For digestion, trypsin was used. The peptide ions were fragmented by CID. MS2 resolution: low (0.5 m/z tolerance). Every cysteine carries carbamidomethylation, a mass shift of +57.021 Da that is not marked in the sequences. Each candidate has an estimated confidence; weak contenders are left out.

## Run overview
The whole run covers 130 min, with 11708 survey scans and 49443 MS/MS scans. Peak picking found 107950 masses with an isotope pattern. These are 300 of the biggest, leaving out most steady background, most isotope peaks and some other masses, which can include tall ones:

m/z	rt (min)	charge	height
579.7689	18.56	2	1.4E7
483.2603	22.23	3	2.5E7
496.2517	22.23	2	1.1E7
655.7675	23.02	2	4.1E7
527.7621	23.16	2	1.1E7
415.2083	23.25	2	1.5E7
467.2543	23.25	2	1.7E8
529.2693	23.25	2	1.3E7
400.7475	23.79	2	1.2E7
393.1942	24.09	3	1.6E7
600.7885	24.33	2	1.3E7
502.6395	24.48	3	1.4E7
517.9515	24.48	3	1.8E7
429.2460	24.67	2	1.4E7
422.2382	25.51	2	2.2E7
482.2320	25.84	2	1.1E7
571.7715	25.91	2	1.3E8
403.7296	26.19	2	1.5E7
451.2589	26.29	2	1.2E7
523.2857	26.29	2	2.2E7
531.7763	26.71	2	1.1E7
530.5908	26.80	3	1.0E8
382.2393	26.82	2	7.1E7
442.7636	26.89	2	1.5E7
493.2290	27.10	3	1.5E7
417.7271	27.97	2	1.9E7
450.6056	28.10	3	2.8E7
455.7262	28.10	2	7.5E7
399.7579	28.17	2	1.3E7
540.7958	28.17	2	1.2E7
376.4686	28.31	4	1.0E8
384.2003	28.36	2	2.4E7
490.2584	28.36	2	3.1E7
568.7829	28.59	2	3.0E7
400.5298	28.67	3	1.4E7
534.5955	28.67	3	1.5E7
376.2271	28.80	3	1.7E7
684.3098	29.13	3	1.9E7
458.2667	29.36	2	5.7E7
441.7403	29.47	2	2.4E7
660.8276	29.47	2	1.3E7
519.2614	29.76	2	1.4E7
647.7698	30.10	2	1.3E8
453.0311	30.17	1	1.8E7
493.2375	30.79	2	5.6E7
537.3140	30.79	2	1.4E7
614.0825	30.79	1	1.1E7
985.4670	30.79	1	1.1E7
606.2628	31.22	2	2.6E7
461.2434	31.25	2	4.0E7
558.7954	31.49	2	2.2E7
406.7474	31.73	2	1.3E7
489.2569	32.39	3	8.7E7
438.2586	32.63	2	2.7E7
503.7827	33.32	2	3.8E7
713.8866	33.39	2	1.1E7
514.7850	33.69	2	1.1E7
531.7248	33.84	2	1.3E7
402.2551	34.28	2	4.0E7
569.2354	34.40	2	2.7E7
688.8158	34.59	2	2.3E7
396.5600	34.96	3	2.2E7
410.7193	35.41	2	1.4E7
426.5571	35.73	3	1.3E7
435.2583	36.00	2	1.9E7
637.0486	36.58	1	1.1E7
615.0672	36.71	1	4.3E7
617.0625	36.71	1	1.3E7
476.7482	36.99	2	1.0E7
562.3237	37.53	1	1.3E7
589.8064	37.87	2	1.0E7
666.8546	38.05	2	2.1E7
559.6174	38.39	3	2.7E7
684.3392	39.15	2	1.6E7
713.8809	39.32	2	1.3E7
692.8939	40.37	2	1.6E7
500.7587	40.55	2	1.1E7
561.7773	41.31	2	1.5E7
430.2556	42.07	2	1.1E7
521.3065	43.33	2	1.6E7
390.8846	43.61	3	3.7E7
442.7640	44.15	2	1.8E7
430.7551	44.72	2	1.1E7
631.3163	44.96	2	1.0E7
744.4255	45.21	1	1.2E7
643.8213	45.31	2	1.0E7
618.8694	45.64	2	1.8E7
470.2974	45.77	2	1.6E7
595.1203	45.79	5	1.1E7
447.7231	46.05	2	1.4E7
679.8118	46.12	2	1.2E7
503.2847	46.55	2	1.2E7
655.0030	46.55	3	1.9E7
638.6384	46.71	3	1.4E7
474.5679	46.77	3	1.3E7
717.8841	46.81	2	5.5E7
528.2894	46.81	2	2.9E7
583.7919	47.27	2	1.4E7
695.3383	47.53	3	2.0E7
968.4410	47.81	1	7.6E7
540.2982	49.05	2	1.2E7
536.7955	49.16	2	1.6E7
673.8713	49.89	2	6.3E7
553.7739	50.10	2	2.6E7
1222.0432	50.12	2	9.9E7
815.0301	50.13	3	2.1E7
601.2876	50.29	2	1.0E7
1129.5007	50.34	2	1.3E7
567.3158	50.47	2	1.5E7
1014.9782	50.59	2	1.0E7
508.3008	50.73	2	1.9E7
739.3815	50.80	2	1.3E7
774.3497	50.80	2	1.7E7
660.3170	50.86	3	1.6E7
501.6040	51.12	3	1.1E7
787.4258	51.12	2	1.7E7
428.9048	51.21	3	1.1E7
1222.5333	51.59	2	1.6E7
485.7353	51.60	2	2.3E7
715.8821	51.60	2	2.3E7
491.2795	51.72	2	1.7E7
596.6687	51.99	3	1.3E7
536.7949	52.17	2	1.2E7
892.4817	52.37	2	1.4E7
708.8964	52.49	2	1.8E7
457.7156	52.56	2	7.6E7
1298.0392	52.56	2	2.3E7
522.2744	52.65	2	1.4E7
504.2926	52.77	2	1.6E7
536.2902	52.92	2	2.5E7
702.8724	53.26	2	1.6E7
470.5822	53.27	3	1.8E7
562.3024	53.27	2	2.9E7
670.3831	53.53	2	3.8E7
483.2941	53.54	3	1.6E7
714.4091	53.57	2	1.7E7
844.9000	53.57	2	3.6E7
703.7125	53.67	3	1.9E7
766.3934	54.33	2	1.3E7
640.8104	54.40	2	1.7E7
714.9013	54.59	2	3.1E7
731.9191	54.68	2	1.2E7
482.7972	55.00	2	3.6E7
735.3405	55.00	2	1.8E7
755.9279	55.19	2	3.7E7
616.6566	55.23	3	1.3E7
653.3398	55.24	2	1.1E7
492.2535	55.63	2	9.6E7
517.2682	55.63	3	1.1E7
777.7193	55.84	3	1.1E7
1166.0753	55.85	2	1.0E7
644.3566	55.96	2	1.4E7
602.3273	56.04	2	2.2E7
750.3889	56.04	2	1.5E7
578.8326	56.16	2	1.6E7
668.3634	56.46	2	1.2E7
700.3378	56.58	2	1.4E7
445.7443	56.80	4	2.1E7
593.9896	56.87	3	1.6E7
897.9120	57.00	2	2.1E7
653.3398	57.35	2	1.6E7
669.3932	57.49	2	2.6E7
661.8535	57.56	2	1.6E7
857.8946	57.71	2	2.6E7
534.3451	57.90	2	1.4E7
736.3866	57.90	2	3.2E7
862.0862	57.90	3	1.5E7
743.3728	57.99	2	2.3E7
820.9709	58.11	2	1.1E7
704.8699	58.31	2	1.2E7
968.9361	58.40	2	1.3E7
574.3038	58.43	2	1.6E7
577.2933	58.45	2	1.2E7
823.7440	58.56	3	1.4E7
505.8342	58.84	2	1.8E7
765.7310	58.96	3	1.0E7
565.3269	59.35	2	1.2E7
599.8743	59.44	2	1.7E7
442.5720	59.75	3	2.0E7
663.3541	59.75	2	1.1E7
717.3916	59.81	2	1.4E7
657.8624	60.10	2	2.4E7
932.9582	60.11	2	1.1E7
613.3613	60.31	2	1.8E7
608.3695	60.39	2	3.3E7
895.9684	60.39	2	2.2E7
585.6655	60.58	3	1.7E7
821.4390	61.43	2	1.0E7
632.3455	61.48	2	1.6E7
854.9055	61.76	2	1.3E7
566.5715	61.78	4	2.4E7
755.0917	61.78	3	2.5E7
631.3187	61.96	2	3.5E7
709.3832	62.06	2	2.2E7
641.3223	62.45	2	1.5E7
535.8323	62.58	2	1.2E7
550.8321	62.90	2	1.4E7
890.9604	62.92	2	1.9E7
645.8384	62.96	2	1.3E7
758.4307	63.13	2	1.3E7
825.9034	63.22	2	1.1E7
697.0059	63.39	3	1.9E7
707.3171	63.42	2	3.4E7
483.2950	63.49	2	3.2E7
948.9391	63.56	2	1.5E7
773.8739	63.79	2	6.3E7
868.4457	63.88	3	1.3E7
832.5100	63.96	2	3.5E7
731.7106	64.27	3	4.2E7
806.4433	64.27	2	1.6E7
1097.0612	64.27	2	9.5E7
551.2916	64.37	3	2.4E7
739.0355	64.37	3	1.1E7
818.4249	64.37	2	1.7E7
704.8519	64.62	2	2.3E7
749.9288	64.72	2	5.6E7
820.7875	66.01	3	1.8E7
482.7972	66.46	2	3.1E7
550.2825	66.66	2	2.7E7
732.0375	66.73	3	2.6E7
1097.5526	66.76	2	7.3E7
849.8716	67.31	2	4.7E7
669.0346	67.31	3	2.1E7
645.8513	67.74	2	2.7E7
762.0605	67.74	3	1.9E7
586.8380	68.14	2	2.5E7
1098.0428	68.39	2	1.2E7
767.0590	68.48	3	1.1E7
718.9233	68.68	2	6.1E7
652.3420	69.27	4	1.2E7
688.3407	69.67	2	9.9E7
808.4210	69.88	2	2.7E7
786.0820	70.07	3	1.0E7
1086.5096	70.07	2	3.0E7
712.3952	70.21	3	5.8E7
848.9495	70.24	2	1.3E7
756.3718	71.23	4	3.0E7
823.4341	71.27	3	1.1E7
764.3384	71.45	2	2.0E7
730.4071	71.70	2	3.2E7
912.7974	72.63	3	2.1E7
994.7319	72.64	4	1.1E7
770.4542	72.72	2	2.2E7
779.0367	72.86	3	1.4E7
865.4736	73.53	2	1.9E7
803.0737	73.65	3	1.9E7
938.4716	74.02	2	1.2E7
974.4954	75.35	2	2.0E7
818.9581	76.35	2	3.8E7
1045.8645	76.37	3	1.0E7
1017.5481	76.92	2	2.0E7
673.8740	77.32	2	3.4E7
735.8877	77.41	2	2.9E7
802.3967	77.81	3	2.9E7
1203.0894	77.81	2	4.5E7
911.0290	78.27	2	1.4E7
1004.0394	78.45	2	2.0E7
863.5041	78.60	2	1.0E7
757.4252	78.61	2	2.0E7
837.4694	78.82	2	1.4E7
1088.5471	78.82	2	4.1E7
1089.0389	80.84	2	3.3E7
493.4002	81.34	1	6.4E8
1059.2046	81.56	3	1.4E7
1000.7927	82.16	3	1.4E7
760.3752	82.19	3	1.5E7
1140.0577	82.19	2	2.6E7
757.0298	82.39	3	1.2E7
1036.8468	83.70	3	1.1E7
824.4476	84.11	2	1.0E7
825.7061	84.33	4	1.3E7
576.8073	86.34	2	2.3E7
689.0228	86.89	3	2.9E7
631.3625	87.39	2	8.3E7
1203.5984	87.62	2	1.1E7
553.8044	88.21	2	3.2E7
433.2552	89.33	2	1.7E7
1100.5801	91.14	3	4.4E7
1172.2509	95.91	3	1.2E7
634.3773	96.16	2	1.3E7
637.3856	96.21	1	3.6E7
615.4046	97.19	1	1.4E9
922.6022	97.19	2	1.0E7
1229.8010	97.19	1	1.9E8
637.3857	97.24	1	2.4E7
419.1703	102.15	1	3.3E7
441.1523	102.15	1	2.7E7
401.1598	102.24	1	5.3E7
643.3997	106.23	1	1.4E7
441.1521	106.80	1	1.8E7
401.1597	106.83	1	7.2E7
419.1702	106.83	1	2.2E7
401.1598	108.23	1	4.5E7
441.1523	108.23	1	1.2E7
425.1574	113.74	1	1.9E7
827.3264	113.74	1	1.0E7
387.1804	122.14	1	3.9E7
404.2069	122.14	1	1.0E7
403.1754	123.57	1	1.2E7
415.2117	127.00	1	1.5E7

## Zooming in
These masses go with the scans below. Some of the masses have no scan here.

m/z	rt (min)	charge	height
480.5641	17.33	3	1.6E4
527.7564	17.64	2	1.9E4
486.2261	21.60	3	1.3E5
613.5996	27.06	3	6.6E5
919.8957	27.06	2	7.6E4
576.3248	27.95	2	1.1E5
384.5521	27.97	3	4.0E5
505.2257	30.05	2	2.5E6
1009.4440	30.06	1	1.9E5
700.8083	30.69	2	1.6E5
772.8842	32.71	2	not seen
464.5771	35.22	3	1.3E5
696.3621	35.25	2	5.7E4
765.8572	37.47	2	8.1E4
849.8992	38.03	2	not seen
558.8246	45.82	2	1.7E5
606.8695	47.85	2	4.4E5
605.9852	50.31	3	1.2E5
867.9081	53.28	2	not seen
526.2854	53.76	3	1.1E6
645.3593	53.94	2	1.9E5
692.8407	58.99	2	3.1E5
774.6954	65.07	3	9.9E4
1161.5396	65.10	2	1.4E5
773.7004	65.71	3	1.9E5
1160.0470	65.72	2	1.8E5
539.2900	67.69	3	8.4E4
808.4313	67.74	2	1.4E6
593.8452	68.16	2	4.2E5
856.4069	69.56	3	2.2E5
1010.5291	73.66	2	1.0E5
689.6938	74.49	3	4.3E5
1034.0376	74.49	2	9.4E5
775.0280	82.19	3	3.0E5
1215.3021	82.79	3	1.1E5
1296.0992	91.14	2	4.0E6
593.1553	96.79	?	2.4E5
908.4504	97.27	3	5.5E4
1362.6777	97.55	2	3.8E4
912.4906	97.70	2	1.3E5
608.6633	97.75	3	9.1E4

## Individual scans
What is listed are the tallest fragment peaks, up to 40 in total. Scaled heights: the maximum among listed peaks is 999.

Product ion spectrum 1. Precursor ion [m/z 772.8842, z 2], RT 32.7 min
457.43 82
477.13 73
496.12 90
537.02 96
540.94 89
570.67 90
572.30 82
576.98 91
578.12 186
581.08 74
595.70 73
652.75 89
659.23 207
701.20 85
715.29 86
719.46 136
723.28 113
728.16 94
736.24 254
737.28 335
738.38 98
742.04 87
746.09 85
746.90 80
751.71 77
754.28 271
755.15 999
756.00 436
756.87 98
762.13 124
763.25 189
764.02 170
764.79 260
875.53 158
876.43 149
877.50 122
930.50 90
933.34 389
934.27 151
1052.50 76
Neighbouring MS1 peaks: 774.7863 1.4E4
Leading candidate: VQGGGNVGNALTCAAR
Confidence: 0.90
Lower-ranked matches: none close
Fragment ions: y4+ 477.13, b6-NH3+ 496.12, y5+ 578.12, y14++ 659.23, y15++ 723.28, y7+ 762.13, y9+ 933.34, y9+ isotope 934.27

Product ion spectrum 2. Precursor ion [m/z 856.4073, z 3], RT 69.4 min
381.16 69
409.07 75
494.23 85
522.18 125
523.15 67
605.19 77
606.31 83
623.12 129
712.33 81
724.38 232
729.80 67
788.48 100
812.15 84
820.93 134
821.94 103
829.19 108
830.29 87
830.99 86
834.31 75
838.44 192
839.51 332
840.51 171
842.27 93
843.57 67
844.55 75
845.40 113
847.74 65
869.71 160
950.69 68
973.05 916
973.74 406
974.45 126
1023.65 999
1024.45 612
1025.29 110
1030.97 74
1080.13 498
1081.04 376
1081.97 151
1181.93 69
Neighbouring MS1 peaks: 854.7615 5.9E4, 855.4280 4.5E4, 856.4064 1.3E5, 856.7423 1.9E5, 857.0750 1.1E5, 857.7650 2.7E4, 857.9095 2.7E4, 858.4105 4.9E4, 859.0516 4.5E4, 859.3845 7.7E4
Leading candidate: GFGFITPDDEGSEDLFVHQTSIR
Confidence: 0.90
Lower-ranked matches: none close
Fragment ions: a4+ 381.16, b4+ 409.07, y8++ or a5+ 494.23, b5+ 522.18, b6-H2O+ 605.19, b6+ 623.12, y6-NH3+ 724.38, y21+++ 788.48, y17++ 973.05, y18++ 1023.65, y19++ 1080.13, y21++ 1181.93

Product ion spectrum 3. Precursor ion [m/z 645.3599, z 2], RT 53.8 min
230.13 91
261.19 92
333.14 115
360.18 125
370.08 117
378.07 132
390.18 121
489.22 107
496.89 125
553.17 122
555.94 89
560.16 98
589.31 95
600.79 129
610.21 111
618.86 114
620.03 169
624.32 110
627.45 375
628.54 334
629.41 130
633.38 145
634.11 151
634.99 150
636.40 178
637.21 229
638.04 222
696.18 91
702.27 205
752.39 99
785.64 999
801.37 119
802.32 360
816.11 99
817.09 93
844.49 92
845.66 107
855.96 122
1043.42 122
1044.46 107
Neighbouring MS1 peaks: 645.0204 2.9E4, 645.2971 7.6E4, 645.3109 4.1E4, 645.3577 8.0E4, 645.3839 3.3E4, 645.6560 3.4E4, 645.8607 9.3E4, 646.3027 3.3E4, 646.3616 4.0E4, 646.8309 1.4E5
Leading candidate: FVELVNEVVNK
Confidence: 0.90
Lower-ranked matches: none close
Fragment ions: y2+ 261.19, y3+ 360.18, b4+ 489.22, precursor-H2O++ 636.40, y6+ or b6+ 702.27, y7+ 801.37, y9+ 1043.42

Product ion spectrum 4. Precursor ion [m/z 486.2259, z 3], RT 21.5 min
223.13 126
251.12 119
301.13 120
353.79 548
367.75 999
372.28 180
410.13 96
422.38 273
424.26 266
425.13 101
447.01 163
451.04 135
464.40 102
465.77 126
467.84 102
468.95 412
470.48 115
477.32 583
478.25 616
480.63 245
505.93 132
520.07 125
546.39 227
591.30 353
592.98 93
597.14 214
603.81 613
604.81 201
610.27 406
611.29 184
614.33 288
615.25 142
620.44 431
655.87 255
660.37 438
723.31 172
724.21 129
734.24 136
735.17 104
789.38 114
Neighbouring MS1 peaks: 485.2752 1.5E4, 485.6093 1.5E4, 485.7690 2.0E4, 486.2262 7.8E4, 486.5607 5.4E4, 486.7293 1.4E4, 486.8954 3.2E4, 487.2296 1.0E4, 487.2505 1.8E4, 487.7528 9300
Leading candidate: HLDCAHIYGNEK
Confidence: 0.98
Lower-ranked matches: none close
Fragment ions: a2+ 223.13, b2+ 251.12, b6++ 367.75, b7++ 424.26, b8++ 505.93, y9++ 546.39, b10++ 591.30, b5+ 597.14, y10++ 603.81, y5+ 610.27, y5+ isotope 611.29, b11++ 655.87, y11++ 660.37, y6+ 723.31, b6+ 734.24

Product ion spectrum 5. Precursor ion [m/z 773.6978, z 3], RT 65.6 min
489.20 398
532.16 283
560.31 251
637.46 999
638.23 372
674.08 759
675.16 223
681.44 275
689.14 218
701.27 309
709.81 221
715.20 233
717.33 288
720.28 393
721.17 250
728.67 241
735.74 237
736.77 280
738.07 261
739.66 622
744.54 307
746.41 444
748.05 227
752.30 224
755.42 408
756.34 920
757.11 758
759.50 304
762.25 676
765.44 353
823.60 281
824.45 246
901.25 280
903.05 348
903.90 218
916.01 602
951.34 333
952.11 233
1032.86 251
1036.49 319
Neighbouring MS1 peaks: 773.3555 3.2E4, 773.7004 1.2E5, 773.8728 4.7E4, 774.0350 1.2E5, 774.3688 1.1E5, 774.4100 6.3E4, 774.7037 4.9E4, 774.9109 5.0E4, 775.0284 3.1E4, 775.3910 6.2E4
Leading candidate: GDITQWSIDGSSDAIVNAANER
Confidence: 0.90
Lower-ranked matches: none close
Fragment ions: y4+ 489.20, y5+ 560.31, y6+ 674.08, y6+ isotope 675.16, b6+ 701.27, y14++ 709.81, b14++ 717.33, b16++ 823.60, b8+ 901.25, y17++ 903.05, b18++ 916.01, b19++ 951.34

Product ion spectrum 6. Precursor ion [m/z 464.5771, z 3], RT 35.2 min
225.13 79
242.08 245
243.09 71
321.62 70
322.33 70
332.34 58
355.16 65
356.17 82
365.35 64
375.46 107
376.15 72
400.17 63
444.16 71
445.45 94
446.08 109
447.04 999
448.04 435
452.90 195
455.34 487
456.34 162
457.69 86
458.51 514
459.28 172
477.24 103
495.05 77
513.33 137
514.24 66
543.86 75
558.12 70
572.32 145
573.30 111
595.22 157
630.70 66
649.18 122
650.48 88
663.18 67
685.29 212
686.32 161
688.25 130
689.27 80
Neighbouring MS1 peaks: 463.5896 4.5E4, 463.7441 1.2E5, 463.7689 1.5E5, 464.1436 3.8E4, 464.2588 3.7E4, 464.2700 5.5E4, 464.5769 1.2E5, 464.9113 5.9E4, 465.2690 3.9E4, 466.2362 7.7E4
Leading candidate: KLSAIESWENSK
Confidence: 0.98
Lower-ranked matches: none close
Fragment ions: b2-NH3+ 225.13, b2+ 242.08, b6++ 321.62, y5++ 332.34, b7-H2O++ 356.17, b7++ 365.35, b4+ 400.17, b8++ 458.51, y4+ 477.24, b5+ 513.33, y5+ 663.18

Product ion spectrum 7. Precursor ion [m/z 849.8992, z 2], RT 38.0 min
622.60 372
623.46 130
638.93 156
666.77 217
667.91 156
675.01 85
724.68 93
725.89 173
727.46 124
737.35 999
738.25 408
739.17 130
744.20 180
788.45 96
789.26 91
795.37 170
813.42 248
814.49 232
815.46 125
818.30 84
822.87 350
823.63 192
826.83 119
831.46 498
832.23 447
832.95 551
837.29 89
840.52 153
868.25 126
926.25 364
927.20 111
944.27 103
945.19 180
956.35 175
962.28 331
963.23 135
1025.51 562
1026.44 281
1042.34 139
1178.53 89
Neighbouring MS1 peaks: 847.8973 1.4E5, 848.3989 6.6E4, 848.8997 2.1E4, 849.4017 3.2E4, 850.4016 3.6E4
Leading candidate: VDEAETVSMPPPPSDK
Confidence: 0.60
Lower-ranked matches: none close
Fragment ions: y7+ 737.35, y7+ isotope 738.25, b7+ 744.20, b8-H2O+ 813.42, b8+ 831.46, y8+ 868.25, b9-H2O+ 944.27, b9+ 962.28, b9+ isotope 963.23

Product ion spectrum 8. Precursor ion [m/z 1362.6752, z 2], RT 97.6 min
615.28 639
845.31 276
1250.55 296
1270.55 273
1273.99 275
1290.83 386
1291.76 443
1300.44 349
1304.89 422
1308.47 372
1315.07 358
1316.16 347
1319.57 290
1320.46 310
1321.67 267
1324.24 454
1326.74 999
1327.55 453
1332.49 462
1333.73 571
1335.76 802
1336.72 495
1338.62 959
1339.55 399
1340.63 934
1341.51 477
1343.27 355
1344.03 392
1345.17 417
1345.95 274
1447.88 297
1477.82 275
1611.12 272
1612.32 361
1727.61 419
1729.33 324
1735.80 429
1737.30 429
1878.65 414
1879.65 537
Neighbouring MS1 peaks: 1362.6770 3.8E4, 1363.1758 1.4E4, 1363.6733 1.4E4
Leading candidate: unidentified

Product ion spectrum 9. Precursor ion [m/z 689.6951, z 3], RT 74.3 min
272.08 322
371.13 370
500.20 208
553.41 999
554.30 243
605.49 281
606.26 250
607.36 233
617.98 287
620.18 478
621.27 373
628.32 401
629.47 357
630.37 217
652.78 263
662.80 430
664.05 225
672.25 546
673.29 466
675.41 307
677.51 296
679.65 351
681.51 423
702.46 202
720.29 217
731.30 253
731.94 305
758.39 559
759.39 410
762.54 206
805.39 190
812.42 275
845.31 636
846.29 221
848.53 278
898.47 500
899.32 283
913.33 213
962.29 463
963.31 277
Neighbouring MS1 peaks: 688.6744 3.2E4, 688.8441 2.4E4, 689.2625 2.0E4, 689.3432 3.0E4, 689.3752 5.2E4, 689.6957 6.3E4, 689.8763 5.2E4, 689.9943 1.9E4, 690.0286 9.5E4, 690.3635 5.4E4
Leading candidate: SNWAFLNEPPVIAQEVPR
Confidence: 0.99
Lower-ranked matches: none close
Fragment ions: y2+ 272.08, y3+ 371.13, y4+ 500.20, y10++ 553.41, y11++ 617.98, y5+ or b11++ 628.32, b13++ 720.29, y13++ 731.30, y14++ or a7+ 805.39, y7+ 812.42, b16++ 898.47, b8+ 962.29, b8+ isotope 963.31

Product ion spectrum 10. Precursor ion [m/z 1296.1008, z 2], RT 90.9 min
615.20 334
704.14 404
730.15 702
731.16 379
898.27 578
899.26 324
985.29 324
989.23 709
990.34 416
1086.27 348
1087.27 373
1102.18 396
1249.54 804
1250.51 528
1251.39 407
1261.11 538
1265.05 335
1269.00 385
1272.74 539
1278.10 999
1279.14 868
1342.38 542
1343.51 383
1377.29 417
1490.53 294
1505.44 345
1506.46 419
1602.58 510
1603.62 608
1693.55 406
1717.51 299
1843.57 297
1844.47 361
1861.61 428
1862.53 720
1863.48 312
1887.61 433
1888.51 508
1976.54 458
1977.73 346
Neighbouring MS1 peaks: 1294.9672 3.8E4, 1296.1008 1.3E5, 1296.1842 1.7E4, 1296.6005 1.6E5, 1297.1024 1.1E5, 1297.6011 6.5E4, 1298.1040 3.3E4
Leading candidate: not identified

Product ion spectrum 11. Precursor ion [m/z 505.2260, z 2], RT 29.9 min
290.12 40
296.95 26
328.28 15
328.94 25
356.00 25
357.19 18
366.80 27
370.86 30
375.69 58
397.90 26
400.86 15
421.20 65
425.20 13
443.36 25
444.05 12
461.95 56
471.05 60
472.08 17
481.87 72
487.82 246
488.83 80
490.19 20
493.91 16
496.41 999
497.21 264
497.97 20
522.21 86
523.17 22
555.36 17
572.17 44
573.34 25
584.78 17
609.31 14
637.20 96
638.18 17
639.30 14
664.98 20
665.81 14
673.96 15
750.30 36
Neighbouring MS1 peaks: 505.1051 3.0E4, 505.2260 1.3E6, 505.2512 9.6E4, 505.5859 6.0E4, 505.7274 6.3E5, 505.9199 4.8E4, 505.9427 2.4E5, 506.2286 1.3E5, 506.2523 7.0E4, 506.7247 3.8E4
Leading candidate: QMLDTMDR
Confidence: 0.95
Lower-ranked matches: QMIDTMDR [0.05]
I/L variants: identical fragment masses.
Fragment ions for the leading candidate: y2+ 290.12, y6++ 375.69, y3+ 421.20, precursor-H2O++ 496.41, y4+ 522.21, y4+ isotope 523.17, b5-NH3+ 572.17, y5+ 637.20, y5+ isotope 638.18, y6+ 750.30

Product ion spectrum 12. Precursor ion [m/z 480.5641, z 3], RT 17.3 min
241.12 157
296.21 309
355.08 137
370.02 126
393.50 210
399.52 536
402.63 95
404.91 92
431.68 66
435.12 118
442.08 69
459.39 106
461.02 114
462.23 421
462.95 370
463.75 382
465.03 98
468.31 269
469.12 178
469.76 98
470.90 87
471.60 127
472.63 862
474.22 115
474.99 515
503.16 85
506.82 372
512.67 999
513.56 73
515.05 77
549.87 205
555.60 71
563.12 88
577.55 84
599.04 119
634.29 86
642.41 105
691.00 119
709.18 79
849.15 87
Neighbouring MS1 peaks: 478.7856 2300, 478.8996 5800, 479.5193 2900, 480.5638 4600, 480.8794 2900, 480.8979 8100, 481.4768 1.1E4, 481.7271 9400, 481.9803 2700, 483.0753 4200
Leading candidate: no confident match

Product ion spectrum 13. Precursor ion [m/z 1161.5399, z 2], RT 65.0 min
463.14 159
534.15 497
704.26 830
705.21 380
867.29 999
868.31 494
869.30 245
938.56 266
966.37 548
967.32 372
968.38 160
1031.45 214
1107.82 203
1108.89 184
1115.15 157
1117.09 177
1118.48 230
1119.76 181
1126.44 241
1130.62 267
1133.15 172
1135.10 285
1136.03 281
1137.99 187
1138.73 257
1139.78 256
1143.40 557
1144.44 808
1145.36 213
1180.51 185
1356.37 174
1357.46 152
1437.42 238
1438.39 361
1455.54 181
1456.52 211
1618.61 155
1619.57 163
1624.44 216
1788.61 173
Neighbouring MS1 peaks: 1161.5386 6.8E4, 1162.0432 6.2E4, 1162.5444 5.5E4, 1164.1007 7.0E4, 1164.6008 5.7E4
Leading candidate: FISSTYGEEENVVYGLAQCR
Confidence: 0.90
Lower-ranked matches: none close
Fragment ions: y3+ 463.14, y4+ 534.15, y6+ 704.26, y6+ isotope 705.21, y7+ 867.29, y7+ isotope 868.31, y8+ 966.37, y8+ isotope 967.32, y18++ 1031.45, b10+ 1143.40, b12+ 1356.37, b12+ isotope 1357.46, y12+ or b13-H2O+ 1437.42, b13+ 1455.54, b14+ 1618.61, b14+ isotope 1619.57, b16+ 1788.61

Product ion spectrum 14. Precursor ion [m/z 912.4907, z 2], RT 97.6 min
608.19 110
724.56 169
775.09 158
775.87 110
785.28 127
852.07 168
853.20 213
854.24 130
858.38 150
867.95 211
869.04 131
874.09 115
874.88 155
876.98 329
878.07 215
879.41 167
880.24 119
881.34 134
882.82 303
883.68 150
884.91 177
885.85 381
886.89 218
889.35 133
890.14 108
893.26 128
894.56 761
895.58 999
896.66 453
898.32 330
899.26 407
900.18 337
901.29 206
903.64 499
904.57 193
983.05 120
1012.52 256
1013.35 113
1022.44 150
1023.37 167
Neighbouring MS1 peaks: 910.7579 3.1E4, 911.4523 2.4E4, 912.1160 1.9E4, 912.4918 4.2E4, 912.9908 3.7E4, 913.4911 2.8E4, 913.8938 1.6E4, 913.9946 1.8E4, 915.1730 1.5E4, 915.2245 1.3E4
Leading candidate: QFTPTQVLGMLFSNLK
Confidence: 0.90
Lower-ranked matches: none close
Fragment ions: y5+ 608.19, y13++ 724.56, y14++ 775.09, b7-NH3+ 785.28, precursor-H2O++ 903.64, y9+ 1022.44

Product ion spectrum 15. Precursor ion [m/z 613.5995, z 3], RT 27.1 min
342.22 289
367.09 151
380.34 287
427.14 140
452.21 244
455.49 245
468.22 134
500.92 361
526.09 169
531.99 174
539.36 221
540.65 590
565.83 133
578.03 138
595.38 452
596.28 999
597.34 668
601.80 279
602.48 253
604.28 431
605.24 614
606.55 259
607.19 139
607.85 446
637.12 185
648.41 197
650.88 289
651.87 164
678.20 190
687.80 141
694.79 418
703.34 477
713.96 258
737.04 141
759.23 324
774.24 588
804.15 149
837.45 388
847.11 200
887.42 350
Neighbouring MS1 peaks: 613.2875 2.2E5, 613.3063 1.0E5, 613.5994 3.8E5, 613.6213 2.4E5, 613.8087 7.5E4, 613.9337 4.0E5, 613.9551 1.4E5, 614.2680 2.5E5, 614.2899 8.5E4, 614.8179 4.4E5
Leading candidate: KSGYDEPSSEYGSGYGR
Confidence: 0.90
Lower-ranked matches: none close
Fragment ions: y7++ or b7-H2O++ 380.34, y4+ 452.21, y10++ or b10-H2O++ 531.99, y5+ 539.36, b10++ 540.65, y6+ 596.28, precursor-H2O+++ 607.85, b12++ 650.88, b13++ 694.79, b14-H2O++ 713.96, y7+ 759.23

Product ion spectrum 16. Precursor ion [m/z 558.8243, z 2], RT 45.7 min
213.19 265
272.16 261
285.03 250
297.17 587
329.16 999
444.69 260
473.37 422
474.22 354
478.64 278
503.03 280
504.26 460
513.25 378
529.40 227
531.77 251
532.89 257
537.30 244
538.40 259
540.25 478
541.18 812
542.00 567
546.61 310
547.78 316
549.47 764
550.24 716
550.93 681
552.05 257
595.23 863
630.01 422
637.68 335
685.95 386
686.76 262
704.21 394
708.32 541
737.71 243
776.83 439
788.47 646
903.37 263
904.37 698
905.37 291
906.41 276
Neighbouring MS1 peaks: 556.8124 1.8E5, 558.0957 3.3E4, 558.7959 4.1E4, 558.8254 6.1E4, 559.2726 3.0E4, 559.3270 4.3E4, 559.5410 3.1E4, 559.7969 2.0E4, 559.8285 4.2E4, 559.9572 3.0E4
Leading candidate: LVEYVAIGPR
Confidence: 0.90
Lower-ranked matches: none close
Fragment ions: b2+ 213.19, y2+ 272.16, y3+ 329.16, y5+ 513.25, precursor-H2O++ 549.47, b7+ 788.47, y8+ 904.37, y8+ isotope 905.37

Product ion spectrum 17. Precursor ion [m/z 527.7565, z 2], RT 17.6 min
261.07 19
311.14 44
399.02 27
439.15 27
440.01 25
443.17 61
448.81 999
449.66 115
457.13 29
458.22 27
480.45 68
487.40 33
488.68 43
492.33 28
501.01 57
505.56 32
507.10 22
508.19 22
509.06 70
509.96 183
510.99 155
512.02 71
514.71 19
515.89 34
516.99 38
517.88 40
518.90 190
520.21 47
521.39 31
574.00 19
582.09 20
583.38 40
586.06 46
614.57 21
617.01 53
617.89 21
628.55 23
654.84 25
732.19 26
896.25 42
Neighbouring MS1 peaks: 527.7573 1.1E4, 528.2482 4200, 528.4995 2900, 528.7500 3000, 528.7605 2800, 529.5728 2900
Leading candidate: unknown

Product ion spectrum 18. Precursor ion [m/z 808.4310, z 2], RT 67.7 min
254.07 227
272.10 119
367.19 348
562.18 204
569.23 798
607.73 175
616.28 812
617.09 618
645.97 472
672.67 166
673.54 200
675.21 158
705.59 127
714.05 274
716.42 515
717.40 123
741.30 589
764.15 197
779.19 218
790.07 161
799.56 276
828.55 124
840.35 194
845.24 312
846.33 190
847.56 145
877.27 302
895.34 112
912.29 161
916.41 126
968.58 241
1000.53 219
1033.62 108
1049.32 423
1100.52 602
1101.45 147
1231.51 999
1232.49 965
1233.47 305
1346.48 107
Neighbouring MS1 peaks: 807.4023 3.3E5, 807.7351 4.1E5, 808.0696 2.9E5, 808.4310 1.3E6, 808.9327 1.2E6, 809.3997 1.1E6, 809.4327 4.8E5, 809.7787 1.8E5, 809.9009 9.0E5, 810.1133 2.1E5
Leading candidate: ALSLPTGMGILCASPK
Confidence: 0.99
Lower-ranked matches: none close
Fragment ions: b3-H2O+ 254.07, b3+ 272.10, b4-H2O+ 367.19, y5+ 562.18, y12++ 616.28, y13++ 672.67, y6+ 675.21, y14++ 716.42, precursor-H2O++ 799.56, b9+ 828.55, y8+ 845.24, y8+ isotope 846.33, y10+ 1033.62, y12+ 1231.51, y12+ isotope 1232.49

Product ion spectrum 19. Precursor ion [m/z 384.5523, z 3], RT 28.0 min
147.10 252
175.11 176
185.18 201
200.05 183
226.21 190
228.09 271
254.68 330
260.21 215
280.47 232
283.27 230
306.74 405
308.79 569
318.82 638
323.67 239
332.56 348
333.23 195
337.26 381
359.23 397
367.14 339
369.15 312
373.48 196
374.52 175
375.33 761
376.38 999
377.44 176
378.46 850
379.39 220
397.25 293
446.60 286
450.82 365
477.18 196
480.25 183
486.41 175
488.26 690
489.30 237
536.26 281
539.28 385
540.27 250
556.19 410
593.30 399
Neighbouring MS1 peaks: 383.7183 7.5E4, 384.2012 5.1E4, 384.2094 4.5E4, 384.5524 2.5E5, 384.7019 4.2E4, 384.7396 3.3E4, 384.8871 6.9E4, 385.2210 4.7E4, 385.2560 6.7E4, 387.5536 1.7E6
Leading candidate: VHELGGAEVLK
Confidence: 0.99
Lower-ranked matches: none close
Fragment ions: y1+ 147.10, y2+ 260.21, y5++ 280.47, y6++ 308.79, b7-H2O++ 323.67, b7++ 332.56, y7++ 337.26, y3+ 359.23, b8++ 397.25, b9++ 446.60, y4+ 488.26, y4+ isotope 489.30, b5+ 536.26, b6+ 593.30

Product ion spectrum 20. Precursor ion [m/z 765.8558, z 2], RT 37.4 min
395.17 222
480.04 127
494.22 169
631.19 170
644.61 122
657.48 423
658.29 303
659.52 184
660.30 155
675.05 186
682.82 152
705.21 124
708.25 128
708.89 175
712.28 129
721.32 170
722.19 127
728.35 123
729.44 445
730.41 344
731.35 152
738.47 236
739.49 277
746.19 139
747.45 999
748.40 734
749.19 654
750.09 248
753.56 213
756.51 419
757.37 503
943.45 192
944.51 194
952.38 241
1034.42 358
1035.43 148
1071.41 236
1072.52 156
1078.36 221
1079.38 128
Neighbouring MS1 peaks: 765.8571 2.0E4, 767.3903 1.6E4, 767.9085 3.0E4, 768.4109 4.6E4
Leading candidate: SENEGANTAYVTFK
Confidence: 0.99
Lower-ranked matches: none close
Fragment ions: y3+ 395.17, y4+ 494.22, y5+ 657.48, y6+ 728.35, precursor-H2O++ 756.51, y8+ 943.45, y10+ 1071.41, y10+ isotope 1072.52

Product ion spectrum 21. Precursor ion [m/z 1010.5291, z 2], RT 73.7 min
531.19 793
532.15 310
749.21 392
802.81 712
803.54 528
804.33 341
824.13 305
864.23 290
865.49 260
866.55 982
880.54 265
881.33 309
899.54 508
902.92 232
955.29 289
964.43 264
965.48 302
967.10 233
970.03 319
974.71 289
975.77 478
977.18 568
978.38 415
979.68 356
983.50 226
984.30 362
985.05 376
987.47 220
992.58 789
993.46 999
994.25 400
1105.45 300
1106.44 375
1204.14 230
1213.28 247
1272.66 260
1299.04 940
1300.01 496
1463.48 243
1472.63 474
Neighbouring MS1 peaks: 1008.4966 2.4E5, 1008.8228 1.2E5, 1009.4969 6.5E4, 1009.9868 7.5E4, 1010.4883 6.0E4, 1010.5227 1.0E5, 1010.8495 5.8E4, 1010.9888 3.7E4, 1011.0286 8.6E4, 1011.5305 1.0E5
Leading candidate: LMEAIEDLKLDSIVMGSR
Confidence: 0.90
Lower-ranked matches: none close
Fragment ions: y7+ 749.21, y15++ 824.13, y8+ 864.23, y9+ 977.18, y10+ 1105.45

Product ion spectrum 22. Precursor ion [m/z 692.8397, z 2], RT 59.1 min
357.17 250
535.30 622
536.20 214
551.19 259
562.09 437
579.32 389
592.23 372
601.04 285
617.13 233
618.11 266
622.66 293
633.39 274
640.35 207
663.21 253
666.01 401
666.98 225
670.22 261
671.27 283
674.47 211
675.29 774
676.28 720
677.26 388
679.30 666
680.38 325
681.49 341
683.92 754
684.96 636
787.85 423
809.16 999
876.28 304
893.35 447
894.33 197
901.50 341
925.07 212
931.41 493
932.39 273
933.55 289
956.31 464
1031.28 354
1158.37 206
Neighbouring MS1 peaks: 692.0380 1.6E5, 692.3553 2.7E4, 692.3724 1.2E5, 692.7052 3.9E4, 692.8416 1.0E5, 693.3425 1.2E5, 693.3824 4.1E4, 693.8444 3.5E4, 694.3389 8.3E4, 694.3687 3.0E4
Leading candidate: DFQTTLQEFQK
Confidence: 0.70
Lower-ranked matches: DYRGRSASPYGR [0.05]
More than one peptide fits the precursor and some of the fragments.
Fragment ions for the leading candidate: y4+ 551.19, y9++ 562.09, y5+ 679.30, y5+ isotope 680.38, precursor-H2O++ 683.92, y7+ 893.35, y7+ isotope 894.33

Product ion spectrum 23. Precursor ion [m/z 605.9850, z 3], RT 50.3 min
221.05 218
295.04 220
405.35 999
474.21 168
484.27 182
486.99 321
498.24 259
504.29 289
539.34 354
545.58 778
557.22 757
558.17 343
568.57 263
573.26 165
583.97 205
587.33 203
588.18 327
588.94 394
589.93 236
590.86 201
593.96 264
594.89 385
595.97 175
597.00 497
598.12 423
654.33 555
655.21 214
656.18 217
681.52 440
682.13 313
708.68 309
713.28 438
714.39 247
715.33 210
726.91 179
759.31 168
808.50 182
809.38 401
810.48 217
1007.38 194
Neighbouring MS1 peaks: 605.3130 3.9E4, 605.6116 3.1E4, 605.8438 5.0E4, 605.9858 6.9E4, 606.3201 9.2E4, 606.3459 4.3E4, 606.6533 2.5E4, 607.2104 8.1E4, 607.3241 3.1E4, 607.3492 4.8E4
Leading candidate: TGEIKEWYPNNPVLR
Confidence: 0.90
Lower-ranked matches: none close
Fragment ions: y7++ 405.35, y4+ 484.27, y8++ 486.99, b8++ 504.29, y11++ 708.68, y7+ 809.38, y7+ isotope 810.48, b8+ 1007.38

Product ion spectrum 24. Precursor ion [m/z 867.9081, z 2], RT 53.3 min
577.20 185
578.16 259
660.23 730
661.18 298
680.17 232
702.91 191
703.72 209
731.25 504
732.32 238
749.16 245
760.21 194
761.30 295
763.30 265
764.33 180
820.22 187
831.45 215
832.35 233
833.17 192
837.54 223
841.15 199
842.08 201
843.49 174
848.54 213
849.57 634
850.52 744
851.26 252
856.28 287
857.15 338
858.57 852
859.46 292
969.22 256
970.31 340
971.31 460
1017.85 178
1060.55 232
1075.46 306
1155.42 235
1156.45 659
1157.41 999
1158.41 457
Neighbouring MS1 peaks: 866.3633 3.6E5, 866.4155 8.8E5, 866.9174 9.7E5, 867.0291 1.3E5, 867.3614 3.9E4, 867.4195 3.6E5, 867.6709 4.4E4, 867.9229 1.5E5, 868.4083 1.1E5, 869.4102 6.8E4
Leading candidate: IADFN[+0.9840]LSNQAPDMAAR
Confidence: 0.30
Lower-ranked matches: none close
Fragment ions: y6+ 660.23, y6+ isotope 661.18, y7+ 731.25, y7+ isotope 732.32, precursor-H2O++ 858.57, y10+ 1060.55, b10+ 1075.46, b11-NH3+ or y11-H2O+ 1155.42

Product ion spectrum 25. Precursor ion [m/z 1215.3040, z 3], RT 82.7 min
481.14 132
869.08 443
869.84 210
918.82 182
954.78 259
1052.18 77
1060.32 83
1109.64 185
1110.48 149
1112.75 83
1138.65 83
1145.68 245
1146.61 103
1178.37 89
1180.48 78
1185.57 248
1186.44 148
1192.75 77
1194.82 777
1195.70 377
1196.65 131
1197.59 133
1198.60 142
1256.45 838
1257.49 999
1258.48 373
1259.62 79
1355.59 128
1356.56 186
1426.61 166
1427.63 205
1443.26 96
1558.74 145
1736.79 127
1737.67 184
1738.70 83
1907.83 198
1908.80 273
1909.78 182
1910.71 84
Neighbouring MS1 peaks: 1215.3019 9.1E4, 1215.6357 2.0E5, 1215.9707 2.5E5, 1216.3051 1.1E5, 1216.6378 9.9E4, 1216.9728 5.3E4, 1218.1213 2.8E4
Leading candidate: LIGIISYGTSGSTSDKLDVPNVAVPTYVAYASAWK
Confidence: 0.60
Lower-ranked matches: none close
Fragment ions: y16++ 869.08, y17++ 918.82, b19++ 954.78, b21++ 1060.32, b22++ 1109.64, b24-H2O++ 1185.57, b24++ 1194.82, y22++ 1197.59, y11+ 1256.45, y12+ 1355.59, y13+ 1426.61, y30-H2O++ 1558.74, y16+ 1736.79, b19+ 1907.83, b19+ isotope 1908.80

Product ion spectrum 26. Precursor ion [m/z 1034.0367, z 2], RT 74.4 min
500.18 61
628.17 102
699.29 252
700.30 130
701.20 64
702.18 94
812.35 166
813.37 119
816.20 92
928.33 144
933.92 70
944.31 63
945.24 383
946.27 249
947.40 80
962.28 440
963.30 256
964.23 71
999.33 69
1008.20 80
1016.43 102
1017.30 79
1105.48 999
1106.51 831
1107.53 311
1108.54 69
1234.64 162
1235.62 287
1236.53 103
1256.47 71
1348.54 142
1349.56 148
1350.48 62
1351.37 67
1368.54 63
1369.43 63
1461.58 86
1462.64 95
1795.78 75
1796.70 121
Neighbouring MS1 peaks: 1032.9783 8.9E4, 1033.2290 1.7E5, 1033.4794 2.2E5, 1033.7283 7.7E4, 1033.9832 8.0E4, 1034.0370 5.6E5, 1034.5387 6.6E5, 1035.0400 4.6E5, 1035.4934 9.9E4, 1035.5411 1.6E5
The same neutral mass as scan 9, in a different charge state and at about the same time. Recurring here: that scan's b8+, y4+ and y7+.
Leading candidate: SNWAFLNEPPVIAQEVPR
Confidence: 0.99
Lower-ranked matches: none close
Fragment ions: y4+ 500.18, y5+ 628.17, y6+ 699.29, y6+ isotope 700.30, b6-NH3+ 702.18, y7+ 812.35, b7-NH3+ 816.20, y16++ 933.92, b8-H2O+ 944.31, b8-NH3+ 945.24, b8-NH3+ isotope 946.27, b8+ 962.28, b8+ isotope 963.30, y10+ 1105.48, y10+ isotope 1106.51, y11+ 1234.64, y12+ 1348.54, y12+ isotope 1349.56, b12-NH3+ 1351.37, b12+ 1368.54, b12+ isotope 1369.43, y13+ 1461.58, y13+ isotope 1462.64, b16+ 1795.78

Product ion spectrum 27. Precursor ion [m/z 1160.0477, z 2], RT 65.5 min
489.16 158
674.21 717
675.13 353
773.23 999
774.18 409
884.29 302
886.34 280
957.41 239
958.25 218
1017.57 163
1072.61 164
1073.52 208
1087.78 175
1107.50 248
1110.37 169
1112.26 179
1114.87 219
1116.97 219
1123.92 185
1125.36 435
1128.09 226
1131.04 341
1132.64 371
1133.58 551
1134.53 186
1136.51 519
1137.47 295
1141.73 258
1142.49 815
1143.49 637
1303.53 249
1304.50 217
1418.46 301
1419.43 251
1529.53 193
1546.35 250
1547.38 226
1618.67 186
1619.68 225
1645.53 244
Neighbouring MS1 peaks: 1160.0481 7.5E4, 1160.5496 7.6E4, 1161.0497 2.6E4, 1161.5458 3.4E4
Leading candidate: GDITQWSIDGSSDAIVNAANER
Confidence: 0.99
Lower-ranked matches: none close
Fragment ions: y4+ 489.16, y6+ 674.21, y6+ isotope 675.13, y7+ 773.23, y7+ isotope 774.18, b8-NH3+ 884.29, y8+ 886.34, y9+ 957.41, y19++ 1017.57, y10+ 1072.61, y13+ 1303.53, y13+ isotope 1304.50, y14+ 1418.46, y14+ isotope 1419.43, b15-NH3+ 1529.53, y16+ 1618.67, y16+ isotope 1619.68, b16+ 1645.53

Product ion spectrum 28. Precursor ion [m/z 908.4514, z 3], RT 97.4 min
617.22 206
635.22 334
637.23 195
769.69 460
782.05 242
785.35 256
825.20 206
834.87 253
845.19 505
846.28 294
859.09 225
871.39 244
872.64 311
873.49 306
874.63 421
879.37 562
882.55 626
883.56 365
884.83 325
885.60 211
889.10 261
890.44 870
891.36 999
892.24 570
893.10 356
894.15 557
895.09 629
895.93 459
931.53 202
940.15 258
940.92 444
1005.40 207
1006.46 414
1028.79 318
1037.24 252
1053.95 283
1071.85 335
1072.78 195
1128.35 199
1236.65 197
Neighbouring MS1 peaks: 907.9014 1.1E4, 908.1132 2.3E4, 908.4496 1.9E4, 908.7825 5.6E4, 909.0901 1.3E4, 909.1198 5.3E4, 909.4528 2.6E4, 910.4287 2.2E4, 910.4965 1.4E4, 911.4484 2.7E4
Leading candidate: FQELVEVPWEGATTVAALFEQACK
Confidence: 0.90
Lower-ranked matches: none close
Fragment ions: b5+ 617.22, y5+ 635.22, y6+ 782.05, b14-H2O++ 785.35, b15-H2O++ 834.87, b7+ 845.19, b7+ isotope 846.28, b16++ 879.37, y16++ 891.36, y7+ 895.09, y7+ isotope 895.93, y17++ 940.15, y9+ 1037.24, y19++ 1053.95, b9+ 1128.35

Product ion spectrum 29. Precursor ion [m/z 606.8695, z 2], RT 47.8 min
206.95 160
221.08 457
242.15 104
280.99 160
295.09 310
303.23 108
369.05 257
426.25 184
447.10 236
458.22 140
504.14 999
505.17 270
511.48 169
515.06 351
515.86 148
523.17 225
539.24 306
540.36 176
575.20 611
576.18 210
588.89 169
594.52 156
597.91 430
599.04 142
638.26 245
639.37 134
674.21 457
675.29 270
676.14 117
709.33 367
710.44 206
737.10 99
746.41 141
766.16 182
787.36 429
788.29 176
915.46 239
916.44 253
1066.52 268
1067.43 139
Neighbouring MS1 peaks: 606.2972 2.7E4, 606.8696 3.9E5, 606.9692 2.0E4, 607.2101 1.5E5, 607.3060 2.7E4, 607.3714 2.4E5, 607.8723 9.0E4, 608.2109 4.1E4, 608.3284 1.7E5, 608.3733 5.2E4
Leading candidate: LAIQLVAGGSGVK
Confidence: 0.99
Lower-ranked matches: none close
Fragment ions: y3+ 303.23, b4+ 426.25, y5+ 447.10, y10++ 458.22, y6+ 504.14, y6+ isotope 505.17, y11++ 515.06, b5+ 539.24, y7+ 575.20, y7+ isotope 576.18, precursor-H2O++ 597.91, b6+ 638.26, b6+ isotope 639.37, y8+ 674.21, b7+ 709.33, b7+ isotope 710.44, y9+ 787.36, y9+ isotope 788.29, y10+ 915.46, b12+ 1066.52, b12+ isotope 1067.43

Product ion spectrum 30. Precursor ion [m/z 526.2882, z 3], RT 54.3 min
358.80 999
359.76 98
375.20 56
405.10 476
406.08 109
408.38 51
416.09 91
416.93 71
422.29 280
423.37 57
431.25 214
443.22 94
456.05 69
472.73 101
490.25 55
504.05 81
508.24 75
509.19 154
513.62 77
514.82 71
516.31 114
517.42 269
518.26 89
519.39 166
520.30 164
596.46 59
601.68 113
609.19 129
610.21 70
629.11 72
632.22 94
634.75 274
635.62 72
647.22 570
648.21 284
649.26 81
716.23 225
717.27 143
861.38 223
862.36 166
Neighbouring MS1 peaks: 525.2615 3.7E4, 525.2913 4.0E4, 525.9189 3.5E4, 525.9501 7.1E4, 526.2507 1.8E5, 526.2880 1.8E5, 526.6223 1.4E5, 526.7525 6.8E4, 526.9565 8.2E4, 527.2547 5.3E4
Leading candidate: SCKAPSLSLLFPQK isolated at M+1
Confidence: 0.35
Lower-ranked matches: SCKAPSLSLLFPQ[+0.9840]K [0.05]
Either deamidation, or the instrument picked a heavier isotope.
Fragment ions for the leading candidate: b9++ 472.73, y4+ 519.39, y5+ 632.22

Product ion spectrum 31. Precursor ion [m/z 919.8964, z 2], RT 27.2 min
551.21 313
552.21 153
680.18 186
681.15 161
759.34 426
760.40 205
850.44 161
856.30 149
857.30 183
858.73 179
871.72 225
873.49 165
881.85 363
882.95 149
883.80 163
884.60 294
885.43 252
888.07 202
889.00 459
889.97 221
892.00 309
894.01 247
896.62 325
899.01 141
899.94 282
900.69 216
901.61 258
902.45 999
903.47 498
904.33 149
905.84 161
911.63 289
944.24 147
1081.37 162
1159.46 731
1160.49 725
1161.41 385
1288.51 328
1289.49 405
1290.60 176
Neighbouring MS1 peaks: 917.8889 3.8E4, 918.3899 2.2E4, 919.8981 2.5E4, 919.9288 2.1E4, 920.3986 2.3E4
Leading candidate: KSGYDEPSSEYGSGYGR
Confidence: 0.90
Lower-ranked matches: none close
Fragment ions: b5+ 551.21, b5+ isotope 552.21, b6+ 680.18, y7+ 759.34, y7+ isotope 760.40, y16++ 856.30, y11+ 1159.46, y12+ 1288.51

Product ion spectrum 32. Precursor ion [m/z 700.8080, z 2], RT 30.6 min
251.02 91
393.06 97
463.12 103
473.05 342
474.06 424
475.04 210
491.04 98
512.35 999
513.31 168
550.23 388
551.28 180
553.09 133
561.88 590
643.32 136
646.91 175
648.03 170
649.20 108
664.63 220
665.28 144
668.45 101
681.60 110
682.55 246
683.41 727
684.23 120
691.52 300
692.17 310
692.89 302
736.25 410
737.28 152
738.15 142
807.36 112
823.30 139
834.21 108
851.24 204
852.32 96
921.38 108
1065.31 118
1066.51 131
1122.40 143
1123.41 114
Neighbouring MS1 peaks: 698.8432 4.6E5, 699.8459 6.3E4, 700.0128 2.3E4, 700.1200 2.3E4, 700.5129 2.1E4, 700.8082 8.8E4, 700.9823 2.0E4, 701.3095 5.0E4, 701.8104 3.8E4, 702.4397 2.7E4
Leading candidate: YNGKSLCDDSNK
Confidence: 0.80
Lower-ranked matches: none close
Fragment ions: y4+ or b4+ 463.12, b5+ 550.23, b5+ isotope 551.28, precursor-H2O++ 692.17, b7+ 823.30, y7-NH3+ 834.21, y7+ 851.24, y7+ isotope 852.32, b8-NH3+ or y8-NH3+ 921.38, y9+ 1066.51, b10-H2O+ 1122.40

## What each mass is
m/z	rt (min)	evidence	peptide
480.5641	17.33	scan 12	unlabelled
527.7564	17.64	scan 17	unlabelled
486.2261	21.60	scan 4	HLDCAHIYGNEK
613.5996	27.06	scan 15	KSGYDEPSSEYGSGYGR
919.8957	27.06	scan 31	KSGYDEPSSEYGSGYGR
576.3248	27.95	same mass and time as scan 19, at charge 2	VHELGGAEVLK
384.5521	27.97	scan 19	VHELGGAEVLK
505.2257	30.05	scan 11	QMLDTMDR
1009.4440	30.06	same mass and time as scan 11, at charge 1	QMLDTMDR
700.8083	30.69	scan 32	YNGKSLCDDSNK (uncertain)
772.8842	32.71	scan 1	VQGGGNVGNALTCAAR
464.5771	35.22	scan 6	KLSAIESWENSK
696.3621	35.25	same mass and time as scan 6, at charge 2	KLSAIESWENSK
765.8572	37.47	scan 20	SENEGANTAYVTFK
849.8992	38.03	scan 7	VDEAETVSMPPPPSDK (uncertain)
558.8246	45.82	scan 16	LVEYVAIGPR
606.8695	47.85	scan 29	LAIQLVAGGSGVK
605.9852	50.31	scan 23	TGEIKEWYPNNPVLR
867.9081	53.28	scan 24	IADFN[+0.9840]LSNQAPDMAAR (only a guess)
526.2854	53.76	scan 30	SCKAPSLSLLFPQK isolated at M+1 (only a guess)
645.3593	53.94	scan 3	FVELVNEVVNK
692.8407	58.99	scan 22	DFQTTLQEFQK (uncertain)
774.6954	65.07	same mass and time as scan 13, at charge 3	FISSTYGEEENVVYGLAQCR
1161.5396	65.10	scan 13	FISSTYGEEENVVYGLAQCR
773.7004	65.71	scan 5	GDITQWSIDGSSDAIVNAANER
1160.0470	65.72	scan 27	GDITQWSIDGSSDAIVNAANER
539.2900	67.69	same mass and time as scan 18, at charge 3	ALSLPTGMGILCASPK
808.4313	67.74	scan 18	ALSLPTGMGILCASPK
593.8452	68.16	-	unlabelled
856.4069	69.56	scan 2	GFGFITPDDEGSEDLFVHQTSIR
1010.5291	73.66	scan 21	LMEAIEDLKLDSIVMGSR
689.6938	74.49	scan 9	SNWAFLNEPPVIAQEVPR
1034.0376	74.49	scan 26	SNWAFLNEPPVIAQEVPR
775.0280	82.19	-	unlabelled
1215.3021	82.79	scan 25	LIGIISYGTSGSTSDKLDVPNVAVPTYVAYASAWK (uncertain)
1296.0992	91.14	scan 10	unlabelled
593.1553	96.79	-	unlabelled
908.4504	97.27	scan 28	FQELVEVPWEGATTVAALFEQACK
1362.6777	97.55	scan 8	unlabelled
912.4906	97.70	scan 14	QFTPTQVLGMLFSNLK
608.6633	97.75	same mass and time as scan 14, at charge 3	QFTPTQVLGMLFSNLK